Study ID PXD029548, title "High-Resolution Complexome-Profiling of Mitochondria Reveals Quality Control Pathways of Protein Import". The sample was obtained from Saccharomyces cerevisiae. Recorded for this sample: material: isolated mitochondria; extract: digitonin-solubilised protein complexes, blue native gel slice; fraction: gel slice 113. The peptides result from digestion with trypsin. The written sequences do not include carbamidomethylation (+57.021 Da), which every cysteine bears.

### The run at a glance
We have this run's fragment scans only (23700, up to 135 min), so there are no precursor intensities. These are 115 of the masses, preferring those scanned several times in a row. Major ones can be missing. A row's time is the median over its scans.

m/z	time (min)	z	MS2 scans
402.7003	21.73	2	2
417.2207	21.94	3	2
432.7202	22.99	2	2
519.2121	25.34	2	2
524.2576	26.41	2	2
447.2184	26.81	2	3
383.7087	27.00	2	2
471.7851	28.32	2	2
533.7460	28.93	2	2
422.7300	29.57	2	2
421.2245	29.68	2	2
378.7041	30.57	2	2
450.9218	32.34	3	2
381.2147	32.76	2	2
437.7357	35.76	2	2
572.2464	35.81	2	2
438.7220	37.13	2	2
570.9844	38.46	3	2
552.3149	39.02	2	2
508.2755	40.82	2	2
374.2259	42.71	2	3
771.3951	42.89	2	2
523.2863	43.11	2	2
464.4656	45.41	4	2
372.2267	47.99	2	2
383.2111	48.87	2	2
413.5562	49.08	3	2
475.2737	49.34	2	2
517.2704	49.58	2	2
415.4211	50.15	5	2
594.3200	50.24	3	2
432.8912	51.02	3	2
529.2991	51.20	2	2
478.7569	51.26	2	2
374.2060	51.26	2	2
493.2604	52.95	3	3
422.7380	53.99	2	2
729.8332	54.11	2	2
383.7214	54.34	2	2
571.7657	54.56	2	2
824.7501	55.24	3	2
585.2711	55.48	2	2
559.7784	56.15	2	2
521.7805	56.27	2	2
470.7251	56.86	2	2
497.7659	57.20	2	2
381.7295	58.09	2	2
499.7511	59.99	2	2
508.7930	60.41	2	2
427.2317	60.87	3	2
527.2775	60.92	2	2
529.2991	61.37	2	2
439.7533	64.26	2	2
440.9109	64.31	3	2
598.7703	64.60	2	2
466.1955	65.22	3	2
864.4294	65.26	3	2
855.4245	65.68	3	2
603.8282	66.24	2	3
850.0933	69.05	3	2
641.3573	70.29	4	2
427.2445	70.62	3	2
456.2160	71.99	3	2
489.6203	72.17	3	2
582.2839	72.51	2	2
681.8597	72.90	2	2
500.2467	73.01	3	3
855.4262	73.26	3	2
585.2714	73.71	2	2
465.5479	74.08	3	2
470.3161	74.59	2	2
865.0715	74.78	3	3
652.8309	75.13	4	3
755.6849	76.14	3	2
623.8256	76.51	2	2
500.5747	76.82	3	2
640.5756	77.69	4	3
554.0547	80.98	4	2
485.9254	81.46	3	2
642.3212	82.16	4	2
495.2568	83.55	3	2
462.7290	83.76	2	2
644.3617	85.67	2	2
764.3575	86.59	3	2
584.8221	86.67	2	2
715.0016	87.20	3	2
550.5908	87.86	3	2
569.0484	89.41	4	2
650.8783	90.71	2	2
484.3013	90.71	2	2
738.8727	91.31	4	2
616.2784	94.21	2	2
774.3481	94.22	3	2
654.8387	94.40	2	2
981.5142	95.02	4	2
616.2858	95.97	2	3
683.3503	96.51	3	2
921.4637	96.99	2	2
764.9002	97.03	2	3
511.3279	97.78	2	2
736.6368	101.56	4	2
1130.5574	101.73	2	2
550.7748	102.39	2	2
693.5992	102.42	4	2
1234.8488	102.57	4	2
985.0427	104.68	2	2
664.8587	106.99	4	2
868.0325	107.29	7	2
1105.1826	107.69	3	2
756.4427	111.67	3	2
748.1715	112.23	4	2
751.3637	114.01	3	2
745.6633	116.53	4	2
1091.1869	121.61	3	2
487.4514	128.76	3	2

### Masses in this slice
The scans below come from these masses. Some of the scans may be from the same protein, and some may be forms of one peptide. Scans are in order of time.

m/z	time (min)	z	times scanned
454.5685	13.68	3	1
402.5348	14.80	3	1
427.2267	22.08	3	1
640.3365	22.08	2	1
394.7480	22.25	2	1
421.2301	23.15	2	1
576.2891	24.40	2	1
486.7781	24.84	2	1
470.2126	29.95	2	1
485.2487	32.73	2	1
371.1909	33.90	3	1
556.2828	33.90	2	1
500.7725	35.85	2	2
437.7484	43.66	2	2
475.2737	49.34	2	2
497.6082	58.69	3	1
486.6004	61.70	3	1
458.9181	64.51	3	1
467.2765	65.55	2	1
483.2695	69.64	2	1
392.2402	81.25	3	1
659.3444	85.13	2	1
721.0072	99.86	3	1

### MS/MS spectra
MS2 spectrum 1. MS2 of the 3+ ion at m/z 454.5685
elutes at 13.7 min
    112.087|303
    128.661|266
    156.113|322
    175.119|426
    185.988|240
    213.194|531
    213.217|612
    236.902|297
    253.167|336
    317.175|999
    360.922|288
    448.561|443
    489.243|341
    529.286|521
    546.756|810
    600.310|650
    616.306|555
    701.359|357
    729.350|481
Candidates, best first: {"LRDTNESTNRR": "99%"}
Fragment ions: 112.087 immonium R-NH3, 175.119 y1, 253.167 b2-NH3, 317.175 y5++, 448.561 prec-H2O+++, 489.243 y8++, 529.286 y4-NH3, 546.756 y9++, 600.310 b5, 701.359 a6, 729.350 b6

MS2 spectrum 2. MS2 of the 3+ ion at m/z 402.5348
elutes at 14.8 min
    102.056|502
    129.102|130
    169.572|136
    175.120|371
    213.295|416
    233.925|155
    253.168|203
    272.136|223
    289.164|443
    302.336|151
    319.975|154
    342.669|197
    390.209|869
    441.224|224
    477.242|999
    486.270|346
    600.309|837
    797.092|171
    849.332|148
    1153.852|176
Candidates, best first: {"LRDTNESTNR": "99%"}
Fragment ions: 102.056 immonium E, 175.120 y1, 253.168 b2-NH3, 272.136 y2-NH3, 289.164 y2, 390.209 y3, 477.242 y4, 486.270 b4, 600.309 b5

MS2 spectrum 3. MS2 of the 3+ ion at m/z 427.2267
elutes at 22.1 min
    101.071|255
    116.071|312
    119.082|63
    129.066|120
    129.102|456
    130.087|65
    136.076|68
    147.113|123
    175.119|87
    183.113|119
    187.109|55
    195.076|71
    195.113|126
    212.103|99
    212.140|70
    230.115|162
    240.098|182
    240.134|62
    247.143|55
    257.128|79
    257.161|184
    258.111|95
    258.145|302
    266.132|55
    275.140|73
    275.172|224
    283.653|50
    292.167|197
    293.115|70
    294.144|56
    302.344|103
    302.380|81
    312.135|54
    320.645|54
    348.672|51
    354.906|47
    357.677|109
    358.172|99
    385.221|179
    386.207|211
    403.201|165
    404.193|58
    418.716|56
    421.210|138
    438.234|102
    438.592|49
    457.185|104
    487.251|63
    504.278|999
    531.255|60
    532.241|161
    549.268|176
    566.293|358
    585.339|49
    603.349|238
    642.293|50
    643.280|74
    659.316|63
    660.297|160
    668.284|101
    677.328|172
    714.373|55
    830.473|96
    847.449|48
Candidates, best first: {"KYEQQVTQQK": "99%"}
Fragment ions: 101.071 immonium Q, 129.102 y1-H2O, 130.087 y1-NH3, 136.076 immonium Y, 147.113 y1, 212.103 int. TQ-H2O, 230.115 int. TQ, 240.098 int. EQ-H2O, 257.128 int. QQ, 257.161 y2-H2O, 258.111 int. EQ, 258.145 y2-NH3, 266.132 b4-H2O++, 275.140 b4++, 275.172 y2, 292.167 b2, 293.115 int. YE, 358.172 int. TQQ, 385.221 y3-H2O, 386.207 y3-NH3, 403.201 b3-H2O, 421.210 b3, 487.251 y4-NH3, 504.278 y4, 531.255 b4-H2O, 532.241 b4-NH3, 549.268 b4, 585.339 y5-H2O, 603.349 y5, 659.316 b5-H2O, 660.297 b5-NH3, 677.328 b5

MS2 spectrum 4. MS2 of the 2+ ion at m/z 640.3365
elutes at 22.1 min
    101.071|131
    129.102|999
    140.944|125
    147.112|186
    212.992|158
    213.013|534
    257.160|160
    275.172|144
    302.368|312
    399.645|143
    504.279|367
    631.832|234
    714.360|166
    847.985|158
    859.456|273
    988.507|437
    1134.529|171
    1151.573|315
Same neutral mass as scan 3, at another charge and at about the same time. Shared peaks include that scan's y1, y2 and y4.
Candidates, best first: {"KYEQQVTQQK": "99%"}
Fragment ions: 101.071 immonium Q, 129.102 y1-H2O, 147.112 y1, 257.160 y2-H2O, 275.172 y2, 504.279 y4, 988.507 y8, 1151.573 y9

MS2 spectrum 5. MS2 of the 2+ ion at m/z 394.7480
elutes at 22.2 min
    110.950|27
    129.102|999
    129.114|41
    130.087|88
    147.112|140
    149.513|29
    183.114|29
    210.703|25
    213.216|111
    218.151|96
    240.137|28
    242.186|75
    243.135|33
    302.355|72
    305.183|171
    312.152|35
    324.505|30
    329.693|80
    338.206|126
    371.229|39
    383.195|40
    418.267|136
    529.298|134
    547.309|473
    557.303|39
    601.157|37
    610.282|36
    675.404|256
Candidates, best first: {"LKEISAK": "99%"}
Fragment ions: 129.102 y1-H2O, 130.087 y1-NH3, 147.112 y1, 218.151 y2, 242.186 b2, 243.135 int. EI, 305.183 y3, 329.693 y6-NH3++, 338.206 y6++, 371.229 b3, 418.267 y4, 529.298 y5-H2O, 547.309 y5, 675.404 y6

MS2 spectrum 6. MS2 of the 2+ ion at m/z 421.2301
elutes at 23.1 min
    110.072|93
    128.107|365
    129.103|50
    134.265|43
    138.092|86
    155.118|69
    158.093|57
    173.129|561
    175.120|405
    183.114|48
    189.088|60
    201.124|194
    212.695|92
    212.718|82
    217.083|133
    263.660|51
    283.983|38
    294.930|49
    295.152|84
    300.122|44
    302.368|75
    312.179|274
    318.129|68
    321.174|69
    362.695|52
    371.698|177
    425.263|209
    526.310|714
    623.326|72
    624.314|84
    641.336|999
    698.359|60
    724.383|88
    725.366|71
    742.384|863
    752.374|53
Candidates, best first: {"VTDTLHR": "99%"}
Fragment ions: 110.072 immonium H, 158.093 y1-NH3, 173.129 a2, 175.120 y1, 183.114 b2-H2O, 189.088 int. TD-CO, 201.124 b2, 217.083 int. TD, 263.660 y4++, 295.152 y2-NH3, 300.122 int. TDT-H2O, 312.179 y2, 318.129 int. TDT, 321.174 y5++, 362.695 y6-H2O++, 371.698 y6++, 425.263 y3, 526.310 y4, 623.326 y5-H2O, 624.314 y5-NH3, 641.336 y5, 724.383 y6-H2O, 725.366 y6-NH3, 742.384 y6

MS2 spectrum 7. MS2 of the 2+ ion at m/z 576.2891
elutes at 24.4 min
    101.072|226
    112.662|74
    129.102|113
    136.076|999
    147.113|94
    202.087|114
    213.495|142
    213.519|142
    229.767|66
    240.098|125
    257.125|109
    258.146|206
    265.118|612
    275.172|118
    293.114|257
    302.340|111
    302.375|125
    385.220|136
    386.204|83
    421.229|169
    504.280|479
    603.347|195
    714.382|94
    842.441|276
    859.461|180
Relative to scan 3, the neutral mass is about 128.09 Da lighter. Recurring here: that scan's y1, y2, y4 and y5. Moved by the same mass: that scan's b3 to 293.114 (b2 here).
Candidates, best first: {"YEQQVTQQK": "99%"}
Fragment ions: 101.072 immonium Q, 129.102 y1-H2O, 136.076 immonium Y, 147.113 y1, 257.125 int. QQ, 258.146 y2-NH3, 265.118 a2, 275.172 y2, 293.114 b2, 385.220 y3-H2O, 386.204 y3-NH3, 421.229 y7-H2O++, 504.280 y4, 603.347 y5, 714.382 y6-NH3, 842.441 y7-NH3, 859.461 y7

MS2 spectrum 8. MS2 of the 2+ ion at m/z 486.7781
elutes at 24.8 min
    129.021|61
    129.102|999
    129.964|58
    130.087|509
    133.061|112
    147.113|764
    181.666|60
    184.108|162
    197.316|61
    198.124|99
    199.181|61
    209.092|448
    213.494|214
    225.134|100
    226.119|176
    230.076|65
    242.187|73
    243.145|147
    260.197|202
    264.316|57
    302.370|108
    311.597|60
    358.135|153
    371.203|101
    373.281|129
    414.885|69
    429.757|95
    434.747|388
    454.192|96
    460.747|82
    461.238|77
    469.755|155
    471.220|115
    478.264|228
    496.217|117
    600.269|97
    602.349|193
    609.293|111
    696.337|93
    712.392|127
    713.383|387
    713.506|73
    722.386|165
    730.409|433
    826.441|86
Candidates, best first: {"NKQNDLIK": "99%"}
Fragment ions: 129.102 y1-H2O, 130.087 y1-NH3, 147.113 y1, 225.134 b2-H2O, 226.119 b2-NH3, 230.076 int. ND, 242.187 y2-H2O, 243.145 b2, 260.197 y2, 358.135 int. QND, 371.203 b3, 373.281 y3, 429.757 y7++, 471.220 int. QNDL, 478.264 prec-NH3++, 600.269 b5, 602.349 y5, 696.337 b6-NH3, 712.392 y6-H2O, 713.383 y6-NH3, 730.409 y6, 826.441 b7

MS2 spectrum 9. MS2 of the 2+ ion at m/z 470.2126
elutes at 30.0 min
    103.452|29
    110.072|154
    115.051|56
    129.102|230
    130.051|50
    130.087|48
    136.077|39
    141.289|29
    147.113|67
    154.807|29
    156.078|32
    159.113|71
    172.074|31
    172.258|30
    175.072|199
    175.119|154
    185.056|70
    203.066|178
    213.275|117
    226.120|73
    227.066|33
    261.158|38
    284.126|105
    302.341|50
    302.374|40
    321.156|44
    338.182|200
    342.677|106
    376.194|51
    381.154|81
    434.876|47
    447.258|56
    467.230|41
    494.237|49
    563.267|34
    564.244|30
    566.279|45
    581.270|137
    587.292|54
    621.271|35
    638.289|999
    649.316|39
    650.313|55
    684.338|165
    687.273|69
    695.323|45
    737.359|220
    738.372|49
Candidates, best first: {"DSVGNEYR": "99%"}
Fragment ions: 136.077 immonium Y, 172.074 int. GN, 175.072 a2, 175.119 y1, 185.056 b2-H2O, 203.066 b2, 284.126 b3-H2O, 321.156 y2-NH3, 338.182 y2, 467.230 y3, 563.267 y4-H2O, 564.244 y4-NH3, 581.270 y4, 621.271 y5-NH3, 638.289 y5, 737.359 y6

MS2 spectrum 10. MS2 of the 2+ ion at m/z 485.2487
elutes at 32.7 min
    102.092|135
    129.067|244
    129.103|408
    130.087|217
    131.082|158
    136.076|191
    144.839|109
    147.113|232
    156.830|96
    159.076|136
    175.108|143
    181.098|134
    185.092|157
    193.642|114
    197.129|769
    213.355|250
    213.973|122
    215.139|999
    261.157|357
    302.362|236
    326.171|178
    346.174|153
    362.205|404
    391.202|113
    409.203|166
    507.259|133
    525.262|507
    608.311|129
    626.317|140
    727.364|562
Candidates, best first: {"EITTYTNK": "99%"}
Fragment ions: 129.103 y1-H2O, 130.087 y1-NH3, 136.076 immonium Y, 147.113 y1, 215.139 a2, 261.157 y2, 326.171 b3-H2O, 362.205 y3, 507.259 y4-H2O, 608.311 y5-H2O, 626.317 y5, 727.364 y6

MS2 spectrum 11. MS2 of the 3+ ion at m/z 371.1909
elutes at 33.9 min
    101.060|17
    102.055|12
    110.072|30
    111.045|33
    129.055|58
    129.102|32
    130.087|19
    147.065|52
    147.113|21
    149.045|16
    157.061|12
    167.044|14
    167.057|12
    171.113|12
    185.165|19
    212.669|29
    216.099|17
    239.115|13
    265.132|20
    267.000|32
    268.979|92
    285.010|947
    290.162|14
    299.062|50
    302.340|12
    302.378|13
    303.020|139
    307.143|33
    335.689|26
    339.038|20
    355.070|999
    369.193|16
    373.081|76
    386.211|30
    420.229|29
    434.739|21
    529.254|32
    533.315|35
Candidates, best first: {"NEPTHIICK": "90%"}
Fragment ions: 102.055 immonium E, 110.072 immonium H, 129.102 y1-H2O, 130.087 y1-NH3, 147.113 y1, 216.099 a2, 290.162 y7+++, 307.143 y2, 335.689 y5++, 386.211 y6++, 420.229 y3, 434.739 y7++, 533.315 y4

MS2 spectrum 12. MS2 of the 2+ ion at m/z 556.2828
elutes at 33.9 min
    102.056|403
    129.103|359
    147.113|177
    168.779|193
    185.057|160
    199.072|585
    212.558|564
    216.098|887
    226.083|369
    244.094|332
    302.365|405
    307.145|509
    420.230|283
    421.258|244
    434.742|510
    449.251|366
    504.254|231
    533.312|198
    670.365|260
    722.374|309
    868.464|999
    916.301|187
Same neutral mass as scan 11, in a different charge state and at about the same time. Shared peaks include that scan's y1, y2, y3, y4 and y7++.
Candidates, best first: {"NEPTHIICK": "99%"}
Fragment ions: 102.056 immonium E, 129.103 y1-H2O, 147.113 y1, 216.098 a2, 226.083 b2-H2O, 244.094 b2, 307.145 y2, 420.230 y3, 434.742 y7++, 449.251 int. PTHI, 533.312 y4, 670.365 y5, 868.464 y7

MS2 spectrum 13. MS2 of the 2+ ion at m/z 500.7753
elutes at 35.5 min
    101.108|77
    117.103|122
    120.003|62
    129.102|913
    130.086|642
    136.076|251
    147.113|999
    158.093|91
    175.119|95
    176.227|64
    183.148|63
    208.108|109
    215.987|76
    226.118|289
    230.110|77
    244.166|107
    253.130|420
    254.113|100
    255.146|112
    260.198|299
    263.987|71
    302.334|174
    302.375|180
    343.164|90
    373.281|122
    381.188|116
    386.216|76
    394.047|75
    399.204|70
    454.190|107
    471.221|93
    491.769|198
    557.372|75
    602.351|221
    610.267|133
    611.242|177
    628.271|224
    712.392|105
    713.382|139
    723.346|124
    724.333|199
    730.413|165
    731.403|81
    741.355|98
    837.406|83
Relative to scan 8, this peptide measures about 27.99 Da heavier. The peaks in common include that scan's y1, y2, y3, y5 and y6. Shifted by that mass: scan 8's b3 to 399.204, b5 to 628.271.
Candidates, best first: {"(+27.99)-NKQNDLIK": "90%"}
Fragment ions: 101.108 immonium K, 129.102 y1-H2O, 130.086 y1-NH3, 147.113 y1, 253.130 b2-H2O, 254.113 b2-NH3, 260.198 y2, 343.164 int. NDL, 373.281 y3, 381.188 b3-H2O, 399.204 b3, 471.221 int. QNDL, 491.769 prec-H2O++, 602.351 y5, 610.267 b5-H2O, 611.242 b5-NH3, 628.271 b5, 712.392 y6-H2O, 713.382 y6-NH3, 723.346 b6-H2O, 724.333 b6-NH3, 730.413 y6, 741.355 b6, 837.406 b7-NH3

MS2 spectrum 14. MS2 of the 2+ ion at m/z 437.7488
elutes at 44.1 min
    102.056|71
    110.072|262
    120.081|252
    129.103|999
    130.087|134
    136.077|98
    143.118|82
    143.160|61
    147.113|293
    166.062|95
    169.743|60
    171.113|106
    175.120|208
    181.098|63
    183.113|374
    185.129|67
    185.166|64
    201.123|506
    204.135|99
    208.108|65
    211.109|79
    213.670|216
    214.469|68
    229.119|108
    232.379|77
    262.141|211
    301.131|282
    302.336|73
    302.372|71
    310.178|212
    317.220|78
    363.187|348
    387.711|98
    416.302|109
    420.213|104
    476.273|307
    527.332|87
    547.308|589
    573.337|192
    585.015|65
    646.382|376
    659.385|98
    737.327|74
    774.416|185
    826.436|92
Candidates, best first: {"EVVALTDK": "99%"}
Fragment ions: 102.056 a1, 129.103 y1-H2O, 130.087 y1-NH3, 147.113 y1, 201.123 a2, 211.109 b2-H2O, 229.119 b2, 262.141 y2, 310.178 b3-H2O, 363.187 y3, 476.273 y4, 547.308 y5, 646.382 y6

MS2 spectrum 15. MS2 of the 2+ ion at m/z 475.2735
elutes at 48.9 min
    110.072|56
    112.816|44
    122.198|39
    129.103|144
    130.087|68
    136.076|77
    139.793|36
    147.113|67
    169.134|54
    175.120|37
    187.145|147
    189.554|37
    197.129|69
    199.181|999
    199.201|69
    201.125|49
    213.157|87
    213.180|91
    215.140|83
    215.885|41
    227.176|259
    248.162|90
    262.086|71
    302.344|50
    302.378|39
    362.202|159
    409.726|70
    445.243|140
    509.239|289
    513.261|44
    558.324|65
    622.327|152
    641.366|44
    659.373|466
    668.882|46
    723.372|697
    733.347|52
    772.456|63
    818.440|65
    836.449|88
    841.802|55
Candidates, best first: {"LLTIM(+15.99)NTK": "99%"}
Fragment ions: 129.103 y1-H2O, 130.087 y1-NH3, 147.113 y1, 187.145 int. LT-CO, 197.129 int. LT-H2O, 199.181 a2, 215.140 int. LT, 227.176 b2, 248.162 y2, 262.086 int. M(+15.99)N, 362.202 y3, 409.726 y7-H2O++, 445.243 y4-CH4SO, 509.239 y4, 558.324 y5-CH4SO, 622.327 y5, 659.373 y6-CH4SO, 723.372 y6, 772.456 y7-CH4SO, 818.440 y7-H2O, 836.449 y7

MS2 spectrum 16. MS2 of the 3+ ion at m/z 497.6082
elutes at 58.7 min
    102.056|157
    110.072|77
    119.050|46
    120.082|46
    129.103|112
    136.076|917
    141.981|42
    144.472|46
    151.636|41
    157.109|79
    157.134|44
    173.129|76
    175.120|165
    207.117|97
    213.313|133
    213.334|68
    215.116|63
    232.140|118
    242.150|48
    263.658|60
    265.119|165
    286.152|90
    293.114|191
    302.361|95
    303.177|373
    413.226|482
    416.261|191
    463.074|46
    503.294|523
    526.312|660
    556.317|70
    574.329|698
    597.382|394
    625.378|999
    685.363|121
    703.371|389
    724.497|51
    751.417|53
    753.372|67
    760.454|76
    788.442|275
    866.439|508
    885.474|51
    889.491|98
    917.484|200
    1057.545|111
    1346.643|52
Candidates, best first: {"RQQLVYEASLAGR": "99%"}
Fragment ions: 102.056 immonium E, 136.076 immonium Y, 157.109 y1-H2O, 175.120 y1, 207.117 b3++, 215.116 y2-NH3, 232.140 y2, 242.150 int. QL, 263.658 b4++, 265.119 int. YE-CO, 286.152 y3-NH3, 293.114 int. YE, 303.177 y3, 413.226 b3, 416.261 y4, 503.294 y5, 526.312 b4, 556.317 y6-H2O, 574.329 y6, 597.382 a5, 625.378 b5, 685.363 y7-H2O, 703.371 y7, 788.442 b6, 866.439 y8, 889.491 a7, 917.484 b7, 1057.545 b9-H2O

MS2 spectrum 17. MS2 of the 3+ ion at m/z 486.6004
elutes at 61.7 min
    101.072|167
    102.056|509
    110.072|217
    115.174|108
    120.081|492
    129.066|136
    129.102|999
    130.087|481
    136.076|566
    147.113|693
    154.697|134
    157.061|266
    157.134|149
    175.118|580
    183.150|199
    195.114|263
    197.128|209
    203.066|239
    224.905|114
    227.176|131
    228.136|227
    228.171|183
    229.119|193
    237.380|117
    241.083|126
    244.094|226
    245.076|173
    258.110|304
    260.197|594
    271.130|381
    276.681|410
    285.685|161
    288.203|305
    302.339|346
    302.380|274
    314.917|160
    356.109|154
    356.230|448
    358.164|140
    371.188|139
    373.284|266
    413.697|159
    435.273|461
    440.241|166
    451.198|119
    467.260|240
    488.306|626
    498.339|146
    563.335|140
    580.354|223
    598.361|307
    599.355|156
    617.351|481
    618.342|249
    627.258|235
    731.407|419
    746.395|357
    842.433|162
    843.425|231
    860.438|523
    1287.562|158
Candidates, best first: {"KVQEINEEDILK": "99%"}
Fragment ions: 101.072 immonium Q, 102.056 immonium E, 129.102 y1-H2O, 130.087 y1-NH3, 147.113 y1, 228.171 b2, 260.197 y2, 356.230 b3, 358.164 int. EDI, 373.284 y3, 467.260 b4-H2O, 488.306 y4, 598.361 b5, 617.351 y5, 746.395 y6, 842.433 y7-H2O, 860.438 y7

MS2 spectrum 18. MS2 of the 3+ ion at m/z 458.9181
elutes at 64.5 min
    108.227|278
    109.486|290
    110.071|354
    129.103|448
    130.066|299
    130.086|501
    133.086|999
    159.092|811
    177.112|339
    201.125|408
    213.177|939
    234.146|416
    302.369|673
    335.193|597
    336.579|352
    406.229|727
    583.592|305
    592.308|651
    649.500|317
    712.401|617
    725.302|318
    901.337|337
Candidates, best first: {"KAGILNDAWATSK": "90%"}
Fragment ions: 129.103 y1-H2O, 130.086 y1-NH3, 159.092 y3-H2O++, 177.112 b4-NH3++, 234.146 y2, 335.193 y3, 406.229 y4, 592.308 y5, 712.401 b7

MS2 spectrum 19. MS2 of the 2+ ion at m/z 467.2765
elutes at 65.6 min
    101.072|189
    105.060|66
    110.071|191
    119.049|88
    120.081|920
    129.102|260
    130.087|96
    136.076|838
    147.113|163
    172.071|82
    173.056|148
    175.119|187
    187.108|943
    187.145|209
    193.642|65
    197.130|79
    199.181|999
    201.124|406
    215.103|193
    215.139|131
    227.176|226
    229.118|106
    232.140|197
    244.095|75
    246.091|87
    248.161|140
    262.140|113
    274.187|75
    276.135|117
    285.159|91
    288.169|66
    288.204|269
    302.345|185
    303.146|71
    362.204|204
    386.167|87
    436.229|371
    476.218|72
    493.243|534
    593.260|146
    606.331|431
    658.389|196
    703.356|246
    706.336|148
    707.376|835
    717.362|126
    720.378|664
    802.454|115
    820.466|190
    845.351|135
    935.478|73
Compared with scan 15, this peptide measures about 15.99 Da lighter. The peaks in common include that scan's b2, y1, y2 and y3. Shifted by that mass: scan 15's y4 to 493.243, y5 to 606.331, y6 to 707.376, y7 to 820.466.
Candidates, best first: {"LLTIMNTK": "99%"}
Fragment ions: 129.102 y1-H2O, 130.087 y1-NH3, 147.113 y1, 199.181 a2, 227.176 b2, 248.161 y2, 362.204 y3, 476.218 y4-NH3, 493.243 y4, 606.331 y5, 707.376 y6, 802.454 y7-H2O, 820.466 y7

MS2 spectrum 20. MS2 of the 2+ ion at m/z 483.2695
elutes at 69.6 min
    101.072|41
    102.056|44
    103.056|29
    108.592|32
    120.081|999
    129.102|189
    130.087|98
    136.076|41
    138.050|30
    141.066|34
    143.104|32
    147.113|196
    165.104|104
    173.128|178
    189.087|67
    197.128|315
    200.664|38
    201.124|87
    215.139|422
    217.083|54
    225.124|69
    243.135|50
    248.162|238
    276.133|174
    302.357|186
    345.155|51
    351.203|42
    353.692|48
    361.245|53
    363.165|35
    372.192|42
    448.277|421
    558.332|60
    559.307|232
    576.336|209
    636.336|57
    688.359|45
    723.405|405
Candidates, best first: {"ELFQSLTK": "99%"}
Fragment ions: 101.072 immonium Q, 102.056 a1, 120.081 immonium F, 129.102 y1-H2O, 130.087 y1-NH3, 147.113 y1, 173.128 int. SL-CO, 201.124 int. SL, 215.139 a2, 225.124 b2-H2O, 243.135 b2, 248.162 y2, 276.133 int. FQ, 345.155 int. FQS-H2O, 353.692 y6-NH3++, 361.245 y3, 363.165 int. FQS, 372.192 b3-H2O, 448.277 y4, 559.307 y5-NH3, 576.336 y5, 723.405 y6

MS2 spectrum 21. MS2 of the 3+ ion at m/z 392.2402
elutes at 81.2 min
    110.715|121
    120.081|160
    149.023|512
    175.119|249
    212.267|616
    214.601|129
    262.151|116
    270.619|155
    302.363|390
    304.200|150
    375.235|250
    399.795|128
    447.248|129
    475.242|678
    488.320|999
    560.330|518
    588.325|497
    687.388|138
Candidates, best first: {"RGFNLVLISR": "99%"}
Fragment ions: 120.081 immonium F, 175.119 y1, 262.151 y2, 375.235 y3, 447.248 a4, 475.242 b4, 488.320 y4, 560.330 a5, 588.325 b5, 687.388 b6

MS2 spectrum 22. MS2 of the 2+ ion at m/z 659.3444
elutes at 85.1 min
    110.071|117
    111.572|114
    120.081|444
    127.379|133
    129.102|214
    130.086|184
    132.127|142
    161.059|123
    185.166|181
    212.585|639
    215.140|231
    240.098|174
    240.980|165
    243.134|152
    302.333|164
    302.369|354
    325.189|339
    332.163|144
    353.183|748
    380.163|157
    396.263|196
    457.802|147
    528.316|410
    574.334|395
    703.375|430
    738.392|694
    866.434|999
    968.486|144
Against scan 16, this peptide measures about 173.13 Da lighter. The peaks in common include that scan's y6, y7 and y8. Moved by the same mass: scan 16's b3 to 240.098 (b2 here), b4 to 353.183 (b3 here).
Candidates, best first: {"(-17.03)-QQLVYEASLAGR": "90%"}
Fragment ions: 240.098 b2, 325.189 a3, 353.183 b3, 574.334 y6, 703.375 y7, 866.434 y8

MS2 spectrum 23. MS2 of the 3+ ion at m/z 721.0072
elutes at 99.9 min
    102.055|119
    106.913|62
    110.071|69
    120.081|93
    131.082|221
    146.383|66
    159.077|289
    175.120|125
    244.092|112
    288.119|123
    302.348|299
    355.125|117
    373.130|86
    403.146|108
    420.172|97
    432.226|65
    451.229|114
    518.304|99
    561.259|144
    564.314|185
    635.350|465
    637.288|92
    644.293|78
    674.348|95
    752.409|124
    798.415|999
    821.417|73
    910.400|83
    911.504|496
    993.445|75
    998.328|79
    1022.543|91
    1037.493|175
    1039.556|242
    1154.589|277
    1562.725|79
Candidates, best first: {"HIGDVDTGDTITDFLEQER": "90%"}
Fragment ions: 102.055 immonium E, 110.071 immonium H, 120.081 immonium F, 175.120 y1, 432.226 y3, 561.259 y4, 637.288 b6, 674.348 y5, 821.417 y6, 910.400 b9, 993.445 b10-H2O, 1037.493 y8

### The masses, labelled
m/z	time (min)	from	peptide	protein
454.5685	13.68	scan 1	LRDTNESTNRR	ERV25
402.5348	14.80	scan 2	LRDTNESTNR	ERV25
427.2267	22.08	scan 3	KYEQQVTQQK	COX14
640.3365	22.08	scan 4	KYEQQVTQQK	COX14
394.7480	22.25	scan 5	LKEISAK	EMC2
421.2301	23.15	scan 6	VTDTLHR	COX14
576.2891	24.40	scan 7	YEQQVTQQK	COX14
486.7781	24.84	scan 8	NKQNDLIK	EMC2
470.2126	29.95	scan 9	DSVGNEYR	ERV25
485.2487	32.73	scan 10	EITTYTNK	MEF2
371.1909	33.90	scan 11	NEPTHIICK	SSH1
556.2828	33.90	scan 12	NEPTHIICK	SSH1
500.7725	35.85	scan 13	(+27.99)-NKQNDLIK	EMC2
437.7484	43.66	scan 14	EVVALTDK	EMC2
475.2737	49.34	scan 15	LLTIM(+15.99)NTK	EMC2
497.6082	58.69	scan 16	RQQLVYEASLAGR	COX16
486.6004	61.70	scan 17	KVQEINEEDILK	COX16
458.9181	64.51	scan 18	KAGILNDAWATSK	MRPS16
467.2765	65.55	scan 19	LLTIMNTK	EMC2
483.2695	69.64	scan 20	ELFQSLTK	SSH1
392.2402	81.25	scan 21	RGFNLVLISR	IFA38 (or a close relative)
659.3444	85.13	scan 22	(-17.03)-QQLVYEASLAGR	COX16
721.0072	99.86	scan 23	HIGDVDTGDTITDFLEQER	MEF2

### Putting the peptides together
- Scans 1, 2 and 9: 3 peptides of Endoplasmic reticulum vesicle protein 25 (ERV25, P54837). These scans cover residues 68-75 and 168-178 of its 211 residues.
- Scans 3, 4, 6 and 7: 3 peptides of Cytochrome c oxidase assembly protein COX14 (COX14, P39103). These scans cover residues 10-16 and 43-52 of its 70 residues.
- Scans 5, 8, 13, 14, 15 and 19: 4 peptides of ER membrane protein complex subunit 2 (EMC2, P47133). These scans cover residues 10-17, 151-158, 257-264 and 270-276 of its 292 residues.
- Scans 10 and 23: 2 peptides of Ribosome-releasing factor 2, mitochondrial (MEF2, P39677). These scans cover residues 70-88 and 779-786 of its 819 residues.
- Scans 11, 12 and 20: 2 peptides of Sec sixty-one protein homolog (SSH1, P38353). These scans cover residues 114-121 and 320-328 of its 490 residues.
- Scans 16, 17 and 22: 3 peptides of Cytochrome c oxidase assembly protein COX16, mitochondrial (COX16, P47081). These scans cover residues 12-24 and 66-77 of its 118 residues.